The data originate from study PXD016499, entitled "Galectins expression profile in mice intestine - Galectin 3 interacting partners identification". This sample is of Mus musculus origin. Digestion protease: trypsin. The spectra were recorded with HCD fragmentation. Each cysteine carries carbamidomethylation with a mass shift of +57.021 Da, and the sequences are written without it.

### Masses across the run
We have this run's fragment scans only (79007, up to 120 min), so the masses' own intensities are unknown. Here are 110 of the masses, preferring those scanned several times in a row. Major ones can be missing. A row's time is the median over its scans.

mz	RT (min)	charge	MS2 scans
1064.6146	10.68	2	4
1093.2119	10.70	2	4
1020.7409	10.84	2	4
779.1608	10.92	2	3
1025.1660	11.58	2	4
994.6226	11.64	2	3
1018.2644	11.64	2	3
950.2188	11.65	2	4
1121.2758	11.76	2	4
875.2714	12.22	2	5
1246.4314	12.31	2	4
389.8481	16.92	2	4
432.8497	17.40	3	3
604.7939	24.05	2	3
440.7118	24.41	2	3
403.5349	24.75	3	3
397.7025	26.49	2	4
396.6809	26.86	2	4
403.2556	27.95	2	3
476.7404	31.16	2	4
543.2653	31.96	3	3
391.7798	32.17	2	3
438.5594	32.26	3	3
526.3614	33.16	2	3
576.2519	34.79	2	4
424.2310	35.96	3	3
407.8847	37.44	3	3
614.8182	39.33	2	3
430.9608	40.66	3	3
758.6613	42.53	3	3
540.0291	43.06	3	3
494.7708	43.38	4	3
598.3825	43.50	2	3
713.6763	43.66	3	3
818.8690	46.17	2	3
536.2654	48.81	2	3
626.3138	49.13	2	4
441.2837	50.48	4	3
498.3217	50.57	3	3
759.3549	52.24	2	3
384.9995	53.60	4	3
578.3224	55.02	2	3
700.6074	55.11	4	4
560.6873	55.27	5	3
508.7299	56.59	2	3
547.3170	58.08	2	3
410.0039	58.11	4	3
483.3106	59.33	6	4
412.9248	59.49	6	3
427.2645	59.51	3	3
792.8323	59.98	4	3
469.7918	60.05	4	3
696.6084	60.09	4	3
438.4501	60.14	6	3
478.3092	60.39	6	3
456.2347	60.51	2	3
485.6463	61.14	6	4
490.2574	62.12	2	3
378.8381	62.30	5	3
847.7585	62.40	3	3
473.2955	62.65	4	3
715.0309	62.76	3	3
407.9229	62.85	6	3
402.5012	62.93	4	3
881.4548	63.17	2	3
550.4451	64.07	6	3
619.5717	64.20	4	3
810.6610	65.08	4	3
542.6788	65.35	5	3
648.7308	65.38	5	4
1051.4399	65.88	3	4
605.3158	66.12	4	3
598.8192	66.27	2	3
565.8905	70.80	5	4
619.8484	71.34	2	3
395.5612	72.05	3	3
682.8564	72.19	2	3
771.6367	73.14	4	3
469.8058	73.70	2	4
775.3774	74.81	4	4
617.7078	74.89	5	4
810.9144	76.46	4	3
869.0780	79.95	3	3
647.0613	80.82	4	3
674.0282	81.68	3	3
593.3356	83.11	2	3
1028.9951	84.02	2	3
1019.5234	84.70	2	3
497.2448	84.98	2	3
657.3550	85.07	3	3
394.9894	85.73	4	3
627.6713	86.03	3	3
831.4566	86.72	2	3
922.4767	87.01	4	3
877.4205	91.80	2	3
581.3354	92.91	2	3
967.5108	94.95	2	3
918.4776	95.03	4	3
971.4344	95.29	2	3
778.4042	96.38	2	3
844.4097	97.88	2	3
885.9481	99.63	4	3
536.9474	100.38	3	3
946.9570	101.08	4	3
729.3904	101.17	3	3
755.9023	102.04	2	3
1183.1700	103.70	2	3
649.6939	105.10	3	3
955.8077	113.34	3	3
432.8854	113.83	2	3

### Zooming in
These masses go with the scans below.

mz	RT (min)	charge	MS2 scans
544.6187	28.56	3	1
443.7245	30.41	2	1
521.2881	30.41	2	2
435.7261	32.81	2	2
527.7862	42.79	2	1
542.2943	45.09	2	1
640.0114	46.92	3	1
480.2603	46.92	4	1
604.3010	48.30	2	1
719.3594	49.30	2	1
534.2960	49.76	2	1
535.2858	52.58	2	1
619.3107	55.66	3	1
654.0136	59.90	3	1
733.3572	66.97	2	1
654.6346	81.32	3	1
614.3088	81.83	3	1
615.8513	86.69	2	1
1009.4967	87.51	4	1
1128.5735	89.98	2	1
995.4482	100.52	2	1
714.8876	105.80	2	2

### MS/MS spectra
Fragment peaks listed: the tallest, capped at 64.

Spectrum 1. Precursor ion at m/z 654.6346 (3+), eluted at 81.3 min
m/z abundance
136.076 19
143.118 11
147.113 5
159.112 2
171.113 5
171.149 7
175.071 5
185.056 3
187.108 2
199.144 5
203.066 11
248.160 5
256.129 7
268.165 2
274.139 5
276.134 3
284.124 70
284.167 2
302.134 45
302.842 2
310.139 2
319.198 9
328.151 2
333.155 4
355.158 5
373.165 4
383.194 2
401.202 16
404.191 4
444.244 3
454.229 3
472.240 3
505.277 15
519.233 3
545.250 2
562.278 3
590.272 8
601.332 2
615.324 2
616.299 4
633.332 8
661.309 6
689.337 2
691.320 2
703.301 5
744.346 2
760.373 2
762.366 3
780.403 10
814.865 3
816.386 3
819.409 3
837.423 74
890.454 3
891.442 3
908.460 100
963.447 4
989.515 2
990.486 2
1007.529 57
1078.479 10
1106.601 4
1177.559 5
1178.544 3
What each peak is: 147.113: y1 | 703.301: y5 | 816.386: y6 | 963.447: y7 | 1078.479: y8 | 1177.559: y9 | 814.865: y14^2 | 171.113: b2 | 143.118: a2 | 136.076: imm(Y)
ID: GLYGGSSYVDFLCCVHK
Assignment confidence: 90%

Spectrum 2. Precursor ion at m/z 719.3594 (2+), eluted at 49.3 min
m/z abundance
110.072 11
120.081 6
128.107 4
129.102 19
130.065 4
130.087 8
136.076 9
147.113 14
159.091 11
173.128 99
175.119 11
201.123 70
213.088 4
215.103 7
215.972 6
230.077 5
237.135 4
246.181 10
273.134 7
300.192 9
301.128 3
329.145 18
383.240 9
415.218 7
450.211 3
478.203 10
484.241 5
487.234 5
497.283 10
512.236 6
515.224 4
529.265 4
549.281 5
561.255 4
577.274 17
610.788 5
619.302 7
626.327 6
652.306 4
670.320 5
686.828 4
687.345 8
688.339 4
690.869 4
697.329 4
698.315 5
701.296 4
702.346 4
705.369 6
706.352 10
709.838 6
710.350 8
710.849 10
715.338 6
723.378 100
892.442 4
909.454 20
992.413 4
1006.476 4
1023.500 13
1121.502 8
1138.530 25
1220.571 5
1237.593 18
What each peak is: 147.113: y1 | 246.181: y2 | 383.240: y3 | 497.283: y4 | 626.327: y5 | 723.378: y6 | 909.454: y7 | 1023.500: y8 | 1138.530: y9 | 1237.593: y10 | 619.302: y10^2 | 201.123: b2 | 300.192: b3 | 415.218: b4 | 529.265: b5 | 715.338: b6 | 129.102: y1-H2O | 130.087: y1-NH3 | 705.369: y6-H2O | 706.352: y6-NH3 | 1006.476: y8-NH3 | 1121.502: y9-NH3 | 561.255: y9-NH3^2 | 1220.571: y10-NH3 | 610.788: y10-NH3^2 | 512.236: b5-NH3 | 697.329: b6-H2O | 698.315: b6-NH3 | 173.128: a2 | 687.345: a6 | 710.350: parent-H2O^2 | 710.849: parent-NH3^2 | 215.103: int VD | 230.077: int DN | 237.135: int HV | 273.134: int NW-CO | 301.128: int NW | 329.145: int VDN | 478.203: int PENH | 515.224: int VDNW | 577.274: int PENHV | 110.072: imm(H) | 159.091: imm(W)
ID: SIVDNWPENHVK
Assignment confidence: 99%

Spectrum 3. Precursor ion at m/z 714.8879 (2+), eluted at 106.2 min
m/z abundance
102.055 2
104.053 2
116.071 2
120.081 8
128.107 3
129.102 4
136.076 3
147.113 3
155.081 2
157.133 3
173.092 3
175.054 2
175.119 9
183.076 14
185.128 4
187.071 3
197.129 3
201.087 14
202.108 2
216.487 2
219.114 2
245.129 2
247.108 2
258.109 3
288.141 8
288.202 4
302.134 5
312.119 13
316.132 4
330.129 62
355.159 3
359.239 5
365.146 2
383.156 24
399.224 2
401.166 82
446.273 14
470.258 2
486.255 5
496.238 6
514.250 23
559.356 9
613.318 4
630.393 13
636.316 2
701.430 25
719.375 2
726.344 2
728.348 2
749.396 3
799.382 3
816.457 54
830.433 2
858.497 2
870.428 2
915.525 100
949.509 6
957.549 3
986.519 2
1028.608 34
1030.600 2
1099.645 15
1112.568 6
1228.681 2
What each peak is: 175.119: y1 | 288.202: y2 | 359.239: y3 | 446.273: y4 | 559.356: y5 | 630.393: y6 | 701.430: y7 | 816.457: y8 | 915.525: y9 | 1028.608: y10 | 1099.645: y11 | 1228.681: y12 | 201.087: b2 | 330.129: b3 | 401.166: b4 | 514.250: b5 | 613.318: b6 | 728.348: b7 | 799.382: b8 | 870.428: b9 | 183.076: b2-H2O | 312.119: b3-H2O | 383.156: b4-H2O | 496.238: b5-H2O | 116.071: a1 | 173.092: a2 | 302.134: a3 | 486.255: a5 | 157.133: int AI-CO | 185.128: int AI | 187.071: int GE | 258.109: int GEA | 399.224: int AIVD | 102.055: imm(E)
ID: [Acetyl]-TGEAIVDAALSALR
Assignment confidence: 75%
Not ruled out: none of these (confidence 25%)

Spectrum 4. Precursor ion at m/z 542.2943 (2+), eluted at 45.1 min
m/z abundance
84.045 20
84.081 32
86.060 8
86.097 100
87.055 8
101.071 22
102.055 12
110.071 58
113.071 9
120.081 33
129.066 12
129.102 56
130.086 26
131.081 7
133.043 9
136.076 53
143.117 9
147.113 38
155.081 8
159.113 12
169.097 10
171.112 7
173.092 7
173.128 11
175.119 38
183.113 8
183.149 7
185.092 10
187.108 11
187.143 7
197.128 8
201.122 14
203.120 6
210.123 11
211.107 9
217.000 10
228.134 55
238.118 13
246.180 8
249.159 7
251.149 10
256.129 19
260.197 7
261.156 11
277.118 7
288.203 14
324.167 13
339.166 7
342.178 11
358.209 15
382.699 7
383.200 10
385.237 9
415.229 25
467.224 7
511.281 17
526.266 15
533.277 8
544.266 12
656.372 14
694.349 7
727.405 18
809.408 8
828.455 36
What each peak is: 147.113: y1 | 261.156: y3 | 358.209: y4 | 415.229: y5 | 656.372: y7 | 727.405: y8 | 828.455: y9 | 256.129: b2 | 129.102: y1-H2O | 130.086: y1-NH3 | 187.108: y2-NH3 | 526.266: y6-NH3 | 238.118: b2-H2O | 339.166: b3-H2O | 129.066: a1 | 228.134: a2 | 84.045: imm(Q-NH3) | 84.081: imm(K-NH3) | 86.097: imm(L/I) | 87.055: imm(N) | 101.071: imm(Q)
ID: [Acetyl]-NVTAIQGPGGK
Assignment confidence: 80%
Not ruled out: none of these (confidence 20%)

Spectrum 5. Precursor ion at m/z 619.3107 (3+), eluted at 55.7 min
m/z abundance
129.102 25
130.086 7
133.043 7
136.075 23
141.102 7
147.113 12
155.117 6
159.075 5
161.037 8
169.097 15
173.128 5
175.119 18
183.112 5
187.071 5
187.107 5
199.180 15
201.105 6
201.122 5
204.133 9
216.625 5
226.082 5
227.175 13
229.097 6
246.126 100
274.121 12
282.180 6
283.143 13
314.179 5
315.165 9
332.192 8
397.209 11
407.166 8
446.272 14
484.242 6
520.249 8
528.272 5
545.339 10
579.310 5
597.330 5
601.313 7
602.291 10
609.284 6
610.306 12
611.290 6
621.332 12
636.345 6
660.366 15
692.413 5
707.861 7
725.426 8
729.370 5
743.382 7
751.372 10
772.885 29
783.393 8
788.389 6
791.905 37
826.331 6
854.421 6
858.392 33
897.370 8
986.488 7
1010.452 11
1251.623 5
What each peak is: no ion series assigned
ID: none found

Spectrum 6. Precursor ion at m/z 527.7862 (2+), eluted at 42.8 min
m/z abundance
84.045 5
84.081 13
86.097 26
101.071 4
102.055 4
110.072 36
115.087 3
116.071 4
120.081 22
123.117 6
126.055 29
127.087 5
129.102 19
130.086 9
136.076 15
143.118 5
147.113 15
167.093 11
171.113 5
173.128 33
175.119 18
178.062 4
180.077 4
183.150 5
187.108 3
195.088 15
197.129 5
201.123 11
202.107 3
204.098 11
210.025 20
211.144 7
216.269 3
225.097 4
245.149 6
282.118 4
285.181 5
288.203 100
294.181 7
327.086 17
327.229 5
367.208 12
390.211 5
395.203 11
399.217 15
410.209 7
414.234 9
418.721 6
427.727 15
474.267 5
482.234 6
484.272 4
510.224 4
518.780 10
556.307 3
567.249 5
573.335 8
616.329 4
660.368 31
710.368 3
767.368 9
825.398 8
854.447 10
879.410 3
What each peak is: 175.119: y1 | 288.203: y2 | 474.267: y4 | 573.335: y5 | 660.368: y6 | 399.217: y7^2 | 854.447: y8 | 427.727: y8^2 | 484.272: y9^2 | 201.123: b2 | 395.203: b4 | 482.234: b5 | 767.368: b8 | 556.307: y5-NH3 | 390.211: y7-H2O^2 | 418.721: y8-H2O^2 | 173.128: a2 | 367.208: a4 | 518.780: parent-H2O^2 | 143.118: int LG-CO | 167.093: int GH-CO | 171.113: int LG | 187.108: int SV | 195.088: int GH | 225.097: int HS | 282.118: int GHS | 86.097: imm(L/I) | 110.072: imm(H)
ID: SLGHSVADLR
Assignment confidence: 99%

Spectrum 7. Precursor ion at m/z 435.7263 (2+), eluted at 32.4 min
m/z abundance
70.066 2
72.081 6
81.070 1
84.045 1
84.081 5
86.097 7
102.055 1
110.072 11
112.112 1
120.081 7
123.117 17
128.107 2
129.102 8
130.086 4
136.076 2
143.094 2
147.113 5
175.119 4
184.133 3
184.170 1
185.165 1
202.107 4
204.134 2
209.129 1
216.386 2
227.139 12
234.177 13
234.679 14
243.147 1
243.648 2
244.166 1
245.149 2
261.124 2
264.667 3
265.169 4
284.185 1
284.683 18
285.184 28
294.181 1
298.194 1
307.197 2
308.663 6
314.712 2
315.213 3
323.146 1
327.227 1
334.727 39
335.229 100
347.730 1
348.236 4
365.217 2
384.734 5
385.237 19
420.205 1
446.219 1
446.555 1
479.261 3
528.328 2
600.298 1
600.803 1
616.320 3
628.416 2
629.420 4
What each peak is: 147.113: y1 | 294.181: y2 | 479.261: y4 | 616.320: y5 | 308.663: y5^2 | 129.102: y1-H2O | 130.086: y1-NH3 | 227.139: a2 | 84.045: imm(Q-NH3) | 84.081: imm(K-NH3) | 86.097: imm(L/I) | 110.072: imm(H) | 120.081: imm(F)
ID: [Delta:H(2)C(2)]-DIHGQFK
Assignment confidence: 35%
Not ruled out: none of these (confidence 65%)

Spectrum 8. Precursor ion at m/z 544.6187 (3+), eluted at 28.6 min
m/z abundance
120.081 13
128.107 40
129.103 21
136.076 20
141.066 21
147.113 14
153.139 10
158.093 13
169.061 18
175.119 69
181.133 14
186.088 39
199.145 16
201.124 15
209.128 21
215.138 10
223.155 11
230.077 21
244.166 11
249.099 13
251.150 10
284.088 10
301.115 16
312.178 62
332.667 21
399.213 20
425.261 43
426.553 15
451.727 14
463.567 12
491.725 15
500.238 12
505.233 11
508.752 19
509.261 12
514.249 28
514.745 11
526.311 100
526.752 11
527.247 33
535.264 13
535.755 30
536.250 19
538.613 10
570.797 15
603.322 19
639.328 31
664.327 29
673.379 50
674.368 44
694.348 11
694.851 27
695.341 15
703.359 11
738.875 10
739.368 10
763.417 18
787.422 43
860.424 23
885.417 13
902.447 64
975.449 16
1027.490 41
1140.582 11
What each peak is: 175.119: y1 | 399.213: y3 | 664.327: y5 | 332.667: y5^2 | 1027.490: y8 | 514.249: y8^2 | 1140.582: y9 | 570.797: y9^2 | 639.328: y10^2 | 426.553: y10^3 | 703.359: y11^2 | 738.875: y12^2 | 158.093: y1-NH3 | 509.261: y4-H2O | 694.348: y11-H2O^2 | 694.851: y11-NH3^2 | 209.128: b2-H2O | 128.107: a1 | 199.145: a2 | 538.613: parent-H2O^3 | 136.076: imm(Y)
ID: [Acetyl]-LAQHITYVHQHSR
Assignment confidence: 85%
Not ruled out: none of these (confidence 15%)

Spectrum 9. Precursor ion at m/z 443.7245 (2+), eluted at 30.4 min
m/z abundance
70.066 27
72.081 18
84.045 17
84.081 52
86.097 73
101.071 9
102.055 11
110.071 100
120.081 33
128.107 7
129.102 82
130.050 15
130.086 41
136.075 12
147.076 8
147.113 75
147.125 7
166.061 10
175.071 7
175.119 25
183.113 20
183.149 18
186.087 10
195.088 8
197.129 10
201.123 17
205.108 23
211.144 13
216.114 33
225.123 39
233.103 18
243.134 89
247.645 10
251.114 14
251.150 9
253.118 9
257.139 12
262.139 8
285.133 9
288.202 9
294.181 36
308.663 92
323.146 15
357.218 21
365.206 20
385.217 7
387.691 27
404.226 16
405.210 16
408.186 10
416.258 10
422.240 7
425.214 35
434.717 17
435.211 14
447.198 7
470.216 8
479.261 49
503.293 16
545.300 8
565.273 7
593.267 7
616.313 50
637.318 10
What each peak is: 147.113: y1 | 294.181: y2 | 422.240: y3 | 479.261: y4 | 616.313: y5 | 308.663: y5^2 | 365.206: y6^2 | 408.186: b3 | 593.267: b5 | 129.102: y1-H2O | 130.086: y1-NH3 | 404.226: y3-H2O | 405.210: y3-NH3 | 253.118: b2-H2O | 447.198: b4-H2O | 130.050: a1 | 243.134: a2 | 565.273: a5 | 434.717: parent-H2O^2 | 435.211: parent-NH3^2 | 186.087: int GQ | 195.088: int HG | 251.150: int IH | 323.146: int HGQ | 470.216: int HGQF | 84.045: imm(Q-NH3) | 84.081: imm(K-NH3) | 86.097: imm(L/I) | 101.071: imm(Q) | 110.071: imm(H) | 120.081: imm(F)
ID: [Acetyl]-DIHGQFK
Assignment confidence: 85%
Not ruled out: none of these (confidence 15%)

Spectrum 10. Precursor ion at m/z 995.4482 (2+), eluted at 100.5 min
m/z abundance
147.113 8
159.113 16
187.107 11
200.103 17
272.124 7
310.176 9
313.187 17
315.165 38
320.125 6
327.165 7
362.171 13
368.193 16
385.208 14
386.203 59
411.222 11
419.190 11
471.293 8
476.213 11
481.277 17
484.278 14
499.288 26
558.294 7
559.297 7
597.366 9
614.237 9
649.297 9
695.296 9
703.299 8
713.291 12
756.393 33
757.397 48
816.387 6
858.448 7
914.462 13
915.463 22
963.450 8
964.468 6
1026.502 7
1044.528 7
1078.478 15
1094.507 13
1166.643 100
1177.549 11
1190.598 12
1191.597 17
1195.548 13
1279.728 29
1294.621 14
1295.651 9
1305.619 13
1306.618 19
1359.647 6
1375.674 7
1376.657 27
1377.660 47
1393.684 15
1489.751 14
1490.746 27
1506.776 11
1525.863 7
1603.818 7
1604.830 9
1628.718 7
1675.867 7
What each peak is: 147.113: y1 | 703.299: y5 | 816.387: y6 | 963.450: y7 | 1078.478: y8 | 1177.549: y9 | 1628.718: y14 | 362.171: b3 | 419.190: b4 | 476.213: b5
ID: [Formyl]-GLYGGSSYVDFLCCVHK
Assignment confidence: 40%
Not ruled out: none of these (confidence 60%)

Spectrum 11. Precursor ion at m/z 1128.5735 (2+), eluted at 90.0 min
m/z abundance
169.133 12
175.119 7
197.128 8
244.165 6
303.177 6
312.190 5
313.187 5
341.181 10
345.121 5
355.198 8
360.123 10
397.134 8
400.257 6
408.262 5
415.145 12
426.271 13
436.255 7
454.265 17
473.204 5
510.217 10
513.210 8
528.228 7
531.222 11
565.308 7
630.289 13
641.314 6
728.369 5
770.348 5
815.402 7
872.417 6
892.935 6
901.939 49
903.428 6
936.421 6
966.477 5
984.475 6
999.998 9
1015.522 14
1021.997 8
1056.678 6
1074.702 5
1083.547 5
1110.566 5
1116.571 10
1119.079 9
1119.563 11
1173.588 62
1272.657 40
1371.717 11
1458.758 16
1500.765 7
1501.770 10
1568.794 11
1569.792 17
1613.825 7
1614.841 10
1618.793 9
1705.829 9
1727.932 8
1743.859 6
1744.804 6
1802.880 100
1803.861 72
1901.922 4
What each peak is: 175.119: y1 | 303.177: y2 | 565.308: y4 | 728.369: y5 | 815.402: y6 | 1015.522: y8 | 1116.571: y9 | 1173.588: y10 | 1272.657: y11 | 1371.717: y12 | 1458.758: y13 | 1618.793: y14 | 1705.829: y15 | 1802.880: y16 | 901.939: y16^2 | 1901.922: y17 | 999.998: y18^2 | 355.198: b4 | 454.265: b5 | 984.475: b10 | 1083.547: b11 | 892.935: y16-H2O^2 | 436.255: b5-H2O | 966.477: b10-H2O | 426.271: a5 | 1119.563: parent-H2O^2 | 169.133: int PV-CO | 197.128: int PV | 341.181: int GSPV | 345.121: int PSC | 531.222: int PSCSV | 630.289: int PSCSVV
ID: LGSPVPSCSVVGTISSYYVQR
Assignment confidence: 99%

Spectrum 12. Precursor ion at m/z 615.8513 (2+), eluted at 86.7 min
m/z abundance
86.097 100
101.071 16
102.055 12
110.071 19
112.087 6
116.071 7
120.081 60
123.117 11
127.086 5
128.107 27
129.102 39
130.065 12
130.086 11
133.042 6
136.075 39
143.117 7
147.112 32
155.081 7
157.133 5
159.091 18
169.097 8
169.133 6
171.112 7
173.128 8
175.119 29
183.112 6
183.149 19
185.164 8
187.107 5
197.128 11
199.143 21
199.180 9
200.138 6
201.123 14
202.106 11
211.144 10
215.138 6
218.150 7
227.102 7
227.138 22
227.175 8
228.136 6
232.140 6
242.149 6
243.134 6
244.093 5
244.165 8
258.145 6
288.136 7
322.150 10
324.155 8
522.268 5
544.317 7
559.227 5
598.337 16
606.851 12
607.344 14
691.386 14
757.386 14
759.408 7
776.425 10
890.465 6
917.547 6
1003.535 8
What each peak is: 175.119: y1 | 232.140: y2 | 544.317: y5 | 691.386: y6 | 917.547: y8 | 606.851: parent-H2O^2 | 607.344: parent-NH3^2 | 242.149: int ALG | 86.097: imm(L/I) | 101.071: imm(Q) | 112.087: imm(R-NH3) | 120.081: imm(F)
ID: [Acetyl]-RDLLFQALGR
Assignment confidence: 45%
Not ruled out: none of these (confidence 55%)

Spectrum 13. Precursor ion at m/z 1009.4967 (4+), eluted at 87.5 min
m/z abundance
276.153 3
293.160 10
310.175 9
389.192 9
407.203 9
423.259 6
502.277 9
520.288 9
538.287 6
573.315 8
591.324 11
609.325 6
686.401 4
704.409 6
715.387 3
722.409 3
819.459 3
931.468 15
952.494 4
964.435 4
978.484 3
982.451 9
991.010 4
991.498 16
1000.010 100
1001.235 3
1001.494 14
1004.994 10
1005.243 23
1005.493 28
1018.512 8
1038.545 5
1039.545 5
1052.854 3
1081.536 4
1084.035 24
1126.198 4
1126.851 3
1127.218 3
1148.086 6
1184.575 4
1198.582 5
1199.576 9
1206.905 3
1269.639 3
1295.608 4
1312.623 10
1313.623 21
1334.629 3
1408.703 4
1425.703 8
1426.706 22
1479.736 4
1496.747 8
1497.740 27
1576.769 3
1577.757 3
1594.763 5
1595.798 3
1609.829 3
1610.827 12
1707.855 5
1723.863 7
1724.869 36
What each peak is: no ion series assigned
ID: no peptide assigned

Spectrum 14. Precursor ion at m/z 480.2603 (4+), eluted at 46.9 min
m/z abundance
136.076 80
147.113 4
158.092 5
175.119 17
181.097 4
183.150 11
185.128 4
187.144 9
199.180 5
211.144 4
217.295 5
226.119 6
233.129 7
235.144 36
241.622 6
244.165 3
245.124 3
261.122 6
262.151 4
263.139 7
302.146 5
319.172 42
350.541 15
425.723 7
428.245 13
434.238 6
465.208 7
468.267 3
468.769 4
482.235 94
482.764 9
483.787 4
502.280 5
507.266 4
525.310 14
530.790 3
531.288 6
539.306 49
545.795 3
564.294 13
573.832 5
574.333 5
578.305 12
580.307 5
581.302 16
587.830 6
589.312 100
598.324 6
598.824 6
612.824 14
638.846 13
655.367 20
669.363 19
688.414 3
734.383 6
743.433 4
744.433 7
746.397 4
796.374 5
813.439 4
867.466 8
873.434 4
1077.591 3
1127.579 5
What each peak is: 175.119: y1 | 262.151: y2 | 319.172: y3 | 482.235: y4 | 241.622: y4^2 | 581.302: y5 | 867.466: b7 | 434.238: b7^2 | 482.764: b8^2 | 539.306: b9^2 | 587.830: b10^2 | 669.363: b11^2 | 158.092: y1-NH3 | 245.124: y2-NH3 | 302.146: y3-NH3 | 465.208: y4-NH3 | 425.723: b7-NH3^2 | 530.790: b9-NH3^2 | 183.150: int PI-CO | 211.144: int PI | 226.119: int PQ | 233.129: int PY-CO | 235.144: int YV-CO | 261.122: int PY | 263.139: int YV | 136.076: imm(Y)
ID: IDREKPQPIPYVYGSR
Assignment confidence: 99%

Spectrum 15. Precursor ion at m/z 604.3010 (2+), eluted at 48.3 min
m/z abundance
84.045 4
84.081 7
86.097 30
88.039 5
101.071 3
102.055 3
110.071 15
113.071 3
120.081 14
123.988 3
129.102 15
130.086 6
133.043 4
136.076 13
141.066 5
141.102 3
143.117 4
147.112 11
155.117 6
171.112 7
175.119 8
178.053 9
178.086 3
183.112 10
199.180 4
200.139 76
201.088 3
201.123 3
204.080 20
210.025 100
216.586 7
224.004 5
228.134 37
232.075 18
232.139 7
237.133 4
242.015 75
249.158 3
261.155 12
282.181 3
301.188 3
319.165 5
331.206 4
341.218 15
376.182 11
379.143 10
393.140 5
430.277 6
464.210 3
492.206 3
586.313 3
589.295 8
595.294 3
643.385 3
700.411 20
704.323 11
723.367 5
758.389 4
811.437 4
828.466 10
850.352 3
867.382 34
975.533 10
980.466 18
What each peak is: 147.112: y1 | 261.155: y2 | 376.182: y3 | 589.295: y5 | 704.323: y6 | 867.382: y7 | 980.466: y8 | 228.134: b2 | 341.218: b3 | 129.102: y1-H2O | 130.086: y1-NH3 | 850.352: y7-NH3 | 200.139: a2 | 595.294: parent-H2O^2 | 393.140: int YDN | 492.206: int YDNV | 84.081: imm(K-NH3) | 86.097: imm(L/I) | 88.039: imm(D) | 136.076: imm(Y)
ID: NLIYDNVDNK
Assignment confidence: 99%

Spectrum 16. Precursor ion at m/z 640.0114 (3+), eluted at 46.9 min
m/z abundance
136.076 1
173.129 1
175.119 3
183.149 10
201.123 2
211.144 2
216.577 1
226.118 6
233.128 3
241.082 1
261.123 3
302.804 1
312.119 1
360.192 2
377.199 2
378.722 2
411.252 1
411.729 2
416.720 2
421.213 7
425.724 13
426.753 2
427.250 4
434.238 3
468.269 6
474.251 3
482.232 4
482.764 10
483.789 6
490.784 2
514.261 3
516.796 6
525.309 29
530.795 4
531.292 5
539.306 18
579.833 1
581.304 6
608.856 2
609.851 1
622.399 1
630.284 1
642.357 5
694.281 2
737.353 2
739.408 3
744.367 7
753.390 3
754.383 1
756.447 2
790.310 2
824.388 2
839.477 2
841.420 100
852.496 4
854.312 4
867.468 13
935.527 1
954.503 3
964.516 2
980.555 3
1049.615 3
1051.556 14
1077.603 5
Same neutral mass as scan 14, in a different charge state and at about the same time. The peaks in common include that scan's b7, b7^2, b8^2, b9^2, y1, y4 and y5.
What each peak is: 175.119: y1 | 482.232: y4 | 581.304: y5 | 744.367: y6 | 841.420: y7 | 421.213: y7^2 | 954.503: y8 | 1051.556: y9 | 514.261: b4 | 642.357: b5 | 739.408: b6 | 867.468: b7 | 434.238: b7^2 | 964.516: b8 | 482.764: b8^2 | 1077.603: b9 | 539.306: b9^2 | 824.388: y7-NH3 | 425.724: b7-NH3^2 | 474.251: b8-NH3^2 | 530.795: b9-NH3^2 | 201.123: a2 | 839.477: a7 | 1049.615: a9 | 183.149: int PI-CO | 211.144: int PI | 226.118: int PQ | 233.128: int PY-CO | 261.123: int PY | 360.192: int PYV | 136.076: imm(Y) | 531.292: b9-NH3^2+i
ID: IDREKPQPIPYVYGSR
Assignment confidence: 99%

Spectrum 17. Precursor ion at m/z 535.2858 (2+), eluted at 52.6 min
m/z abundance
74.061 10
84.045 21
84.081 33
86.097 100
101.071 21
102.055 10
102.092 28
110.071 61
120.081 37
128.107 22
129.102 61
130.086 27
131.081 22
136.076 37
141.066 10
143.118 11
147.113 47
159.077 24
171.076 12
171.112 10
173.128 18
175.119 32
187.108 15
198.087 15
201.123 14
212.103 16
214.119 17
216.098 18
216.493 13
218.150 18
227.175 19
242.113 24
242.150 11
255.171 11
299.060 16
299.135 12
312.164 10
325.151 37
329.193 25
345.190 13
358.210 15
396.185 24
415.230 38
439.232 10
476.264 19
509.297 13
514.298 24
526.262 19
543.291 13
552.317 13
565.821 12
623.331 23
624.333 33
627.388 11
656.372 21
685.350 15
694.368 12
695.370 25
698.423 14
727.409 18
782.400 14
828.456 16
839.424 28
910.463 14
What each peak is: 147.113: y1 | 358.210: y4 | 415.230: y5 | 543.291: y6 | 656.372: y7 | 727.409: y8 | 828.456: y9 | 242.113: b2 | 129.102: y1-H2O | 130.086: y1-NH3 | 187.108: y2-NH3 | 526.262: y6-NH3 | 325.151: b3-H2O | 396.185: b4-H2O | 214.119: a2 | 212.103: int GPG | 74.061: imm(T) | 84.045: imm(Q-NH3) | 84.081: imm(K-NH3) | 86.097: imm(L/I) | 101.071: imm(Q)
ID: [Formyl]-NVTAIQGPGGK
Assignment confidence: 90%

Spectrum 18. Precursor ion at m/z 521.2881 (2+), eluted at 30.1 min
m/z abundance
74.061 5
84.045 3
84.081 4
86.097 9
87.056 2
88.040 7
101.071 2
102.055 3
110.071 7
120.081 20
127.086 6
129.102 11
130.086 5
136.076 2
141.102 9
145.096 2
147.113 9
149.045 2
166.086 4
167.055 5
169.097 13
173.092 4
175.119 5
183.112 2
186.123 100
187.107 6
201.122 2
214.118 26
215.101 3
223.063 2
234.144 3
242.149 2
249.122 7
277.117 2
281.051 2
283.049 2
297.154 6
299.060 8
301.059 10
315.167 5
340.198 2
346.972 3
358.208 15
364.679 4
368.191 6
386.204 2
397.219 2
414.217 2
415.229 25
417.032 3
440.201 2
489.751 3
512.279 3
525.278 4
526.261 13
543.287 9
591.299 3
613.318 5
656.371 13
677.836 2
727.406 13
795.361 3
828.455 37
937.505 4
Against scan 17, the neutral mass is about 28.00 Da lighter. Shared peaks include scan 17's y1, y4, y5, y6, y7, y8 and y9. Moved by the same mass: scan 17's b2 to 214.118.
What each peak is: 147.113: y1 | 358.208: y4 | 415.229: y5 | 543.287: y6 | 656.371: y7 | 727.406: y8 | 828.455: y9 | 214.118: b2 | 315.167: b3 | 386.204: b4 | 129.102: y1-H2O | 130.086: y1-NH3 | 187.107: y2-NH3 | 340.198: y4-H2O | 526.261: y6-NH3 | 297.154: b3-H2O | 368.191: b4-H2O | 87.056: a1 | 186.123: a2 | 512.279: parent-H2O^2 | 145.096: int TA-CO | 173.092: int TA | 183.112: int VT-H2O | 201.122: int VT | 242.149: int IQ | 74.061: imm(T) | 84.045: imm(Q-NH3) | 84.081: imm(K-NH3) | 86.097: imm(L/I) | 101.071: imm(Q)
ID: NVTAIQGPGGK
Assignment confidence: 99%

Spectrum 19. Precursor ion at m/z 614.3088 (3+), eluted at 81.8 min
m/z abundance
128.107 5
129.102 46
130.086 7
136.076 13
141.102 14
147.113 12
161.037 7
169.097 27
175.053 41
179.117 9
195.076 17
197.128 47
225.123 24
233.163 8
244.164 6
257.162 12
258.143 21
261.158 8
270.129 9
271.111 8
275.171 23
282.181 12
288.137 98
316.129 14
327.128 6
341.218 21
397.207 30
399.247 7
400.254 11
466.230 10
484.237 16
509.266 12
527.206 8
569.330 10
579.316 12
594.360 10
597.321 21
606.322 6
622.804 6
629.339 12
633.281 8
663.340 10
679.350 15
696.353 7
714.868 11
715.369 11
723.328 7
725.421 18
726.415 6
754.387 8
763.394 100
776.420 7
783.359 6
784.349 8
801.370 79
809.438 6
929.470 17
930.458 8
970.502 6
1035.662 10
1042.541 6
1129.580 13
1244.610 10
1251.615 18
What each peak is: 147.113: y1 | 275.171: y2 | 633.281: y5 | 801.370: y7 | 929.470: y8 | 1042.541: y9 | 1129.580: y10 | 1244.610: y11 | 622.804: y11^2 | 679.350: y12^2 | 714.868: y13^2 | 763.394: y14^2 | 509.266: y14^3 | 316.129: b2 | 129.102: y1-H2O | 130.086: y1-NH3 | 257.162: y2-H2O | 258.143: y2-NH3 | 783.359: y7-H2O | 784.349: y7-NH3 | 754.387: y14-H2O^2 | 175.053: a1 | 288.137: a2 | 141.102: int PA-CO | 169.097: int PA | 282.181: int IPA | 397.207: int PALD | 484.237: int PALDS | 527.206: int PANED | 597.321: int PALDSL | 715.369: y13^2+i
ID: [Acetyl]-CIPALDSLKPANEDQK
Assignment confidence: 75%
Not ruled out: none of these (confidence 25%)

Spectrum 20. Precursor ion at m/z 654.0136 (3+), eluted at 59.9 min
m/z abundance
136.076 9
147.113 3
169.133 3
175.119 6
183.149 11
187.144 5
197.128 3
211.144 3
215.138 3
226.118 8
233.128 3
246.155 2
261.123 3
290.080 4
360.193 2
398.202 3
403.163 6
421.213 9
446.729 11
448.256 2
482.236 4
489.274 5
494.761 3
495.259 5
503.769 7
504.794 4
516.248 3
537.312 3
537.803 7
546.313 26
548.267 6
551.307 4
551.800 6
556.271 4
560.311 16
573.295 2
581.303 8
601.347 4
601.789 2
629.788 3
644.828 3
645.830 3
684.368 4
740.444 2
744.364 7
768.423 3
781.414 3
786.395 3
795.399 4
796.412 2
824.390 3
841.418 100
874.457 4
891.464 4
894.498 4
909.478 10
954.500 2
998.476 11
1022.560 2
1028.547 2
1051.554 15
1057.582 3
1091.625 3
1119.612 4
Against scan 16, the neutral mass is about 42.01 Da heavier. Shared peaks include scan 16's y1, y4, y5, y6, y7, y7^2, y8 and y9. Shifted by that mass, divided by the ion's charge: scan 16's b4 to 556.271, b5 to 684.368, b6 to 781.414, b7 to 909.478, b8^2 to 503.769.
What each peak is: 175.119: y1 | 482.236: y4 | 581.303: y5 | 744.364: y6 | 841.418: y7 | 421.213: y7^2 | 954.500: y8 | 1051.554: y9 | 556.271: b4 | 684.368: b5 | 781.414: b6 | 909.478: b7 | 503.769: b8^2 | 1119.612: b9 | 560.311: b9^2 | 824.390: y7-NH3 | 891.464: b7-H2O | 446.729: b7-NH3^2 | 494.761: b8-H2O^2 | 495.259: b8-NH3^2 | 551.307: b9-H2O^2 | 551.800: b9-NH3^2 | 1091.625: a9 | 183.149: int PI-CO | 211.144: int PI | 226.118: int PQ | 233.128: int PY-CO | 261.123: int PY | 360.193: int PYV | 136.076: imm(Y)
ID: [Acetyl]-IDREKPQPIPYVYGSR
Assignment confidence: 80%
Not ruled out: none of these (confidence 20%)

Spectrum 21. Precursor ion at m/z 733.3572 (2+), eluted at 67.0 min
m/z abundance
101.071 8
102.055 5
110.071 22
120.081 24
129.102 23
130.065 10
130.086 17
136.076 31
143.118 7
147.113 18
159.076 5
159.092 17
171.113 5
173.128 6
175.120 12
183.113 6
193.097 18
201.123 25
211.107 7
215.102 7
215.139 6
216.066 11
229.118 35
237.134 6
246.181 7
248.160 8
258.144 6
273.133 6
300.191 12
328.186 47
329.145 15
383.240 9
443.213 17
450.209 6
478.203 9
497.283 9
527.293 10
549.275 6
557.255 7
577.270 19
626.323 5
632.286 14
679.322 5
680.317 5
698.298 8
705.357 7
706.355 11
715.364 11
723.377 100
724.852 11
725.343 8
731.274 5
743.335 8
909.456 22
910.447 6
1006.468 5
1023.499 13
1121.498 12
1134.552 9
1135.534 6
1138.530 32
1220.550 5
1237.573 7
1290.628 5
Against scan 2, this peptide measures about 28.00 Da heavier. Shared peaks include that scan's y2, y3, y4, y5, y6, y7, y8 and y9. Shifted by that mass: scan 2's b2 to 229.118, b3 to 328.186, b4 to 443.213, b5 to 557.255, b6 to 743.335.
What each peak is: 147.113: y1 | 246.181: y2 | 383.240: y3 | 497.283: y4 | 626.323: y5 | 723.377: y6 | 909.456: y7 | 1023.499: y8 | 1138.530: y9 | 229.118: b2 | 328.186: b3 | 443.213: b4 | 557.255: b5 | 743.335: b6 | 129.102: y1-H2O | 130.086: y1-NH3 | 706.355: y6-NH3 | 1006.468: y8-NH3 | 1121.498: y9-NH3 | 211.107: b2-H2O | 201.123: a2 | 300.191: a3 | 215.102: int VD | 237.134: int HV | 329.145: int VDN | 478.203: int PENH | 577.270: int PENHV | 102.055: imm(E) | 110.071: imm(H) | 159.092: imm(W)
ID: [Formyl]-SIVDNWPENHVK
Assignment confidence: 85%
Not ruled out: none of these (confidence 15%)

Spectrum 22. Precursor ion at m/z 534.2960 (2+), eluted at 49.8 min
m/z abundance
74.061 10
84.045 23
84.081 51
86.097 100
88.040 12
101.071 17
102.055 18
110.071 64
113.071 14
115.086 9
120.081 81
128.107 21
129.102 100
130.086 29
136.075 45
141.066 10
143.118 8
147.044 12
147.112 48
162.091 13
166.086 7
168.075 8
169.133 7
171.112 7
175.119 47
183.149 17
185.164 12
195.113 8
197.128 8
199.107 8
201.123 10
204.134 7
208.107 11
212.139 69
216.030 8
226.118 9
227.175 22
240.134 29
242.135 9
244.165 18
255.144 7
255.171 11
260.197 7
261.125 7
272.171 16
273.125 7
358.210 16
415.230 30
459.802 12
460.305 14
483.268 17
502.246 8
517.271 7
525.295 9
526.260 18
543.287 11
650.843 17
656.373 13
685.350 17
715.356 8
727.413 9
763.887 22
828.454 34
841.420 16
Against scan 18, this peptide measures about 26.02 Da heavier. Recurring here: scan 18's y1, y4, y5, y6, y7, y8 and y9. Moved by the same mass: scan 18's b2 to 240.134.
What each peak is: 147.112: y1 | 204.134: y2 | 358.210: y4 | 415.230: y5 | 543.287: y6 | 656.373: y7 | 727.413: y8 | 828.454: y9 | 141.066: b1 | 240.134: b2 | 525.295: b5 | 129.102: y1-H2O | 130.086: y1-NH3 | 526.260: y6-NH3 | 113.071: a1 | 212.139: a2 | 74.061: imm(T) | 84.045: imm(Q-NH3) | 84.081: imm(K-NH3) | 86.097: imm(L/I) | 101.071: imm(Q)
ID: [Delta:H(2)C(2)]-NVTAIQGPGGK
Assignment confidence: 85%
Not ruled out: none of these (confidence 15%)

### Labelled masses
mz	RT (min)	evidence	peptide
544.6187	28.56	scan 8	[Acetyl]-LAQHITYVHQHSR
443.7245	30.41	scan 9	[Acetyl]-DIHGQFK
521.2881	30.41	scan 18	NVTAIQGPGGK
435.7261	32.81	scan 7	[Delta:H(2)C(2)]-DIHGQFK (only a guess)
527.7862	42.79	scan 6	SLGHSVADLR
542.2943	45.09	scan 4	[Acetyl]-NVTAIQGPGGK (uncertain)
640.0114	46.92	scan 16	IDREKPQPIPYVYGSR
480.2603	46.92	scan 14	IDREKPQPIPYVYGSR
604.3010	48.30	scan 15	NLIYDNVDNK
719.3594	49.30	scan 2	SIVDNWPENHVK
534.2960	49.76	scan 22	[Delta:H(2)C(2)]-NVTAIQGPGGK
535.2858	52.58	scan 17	[Formyl]-NVTAIQGPGGK
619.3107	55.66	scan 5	no label
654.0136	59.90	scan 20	[Acetyl]-IDREKPQPIPYVYGSR (uncertain)
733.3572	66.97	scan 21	[Formyl]-SIVDNWPENHVK
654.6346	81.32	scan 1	GLYGGSSYVDFLCCVHK
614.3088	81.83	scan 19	[Acetyl]-CIPALDSLKPANEDQK (uncertain)
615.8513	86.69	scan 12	[Acetyl]-RDLLFQALGR (only a guess)
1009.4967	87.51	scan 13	no label
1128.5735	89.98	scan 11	LGSPVPSCSVVGTISSYYVQR
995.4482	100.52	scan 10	[Formyl]-GLYGGSSYVDFLCCVHK (only a guess)
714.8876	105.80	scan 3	[Acetyl]-TGEAIVDAALSALR (uncertain)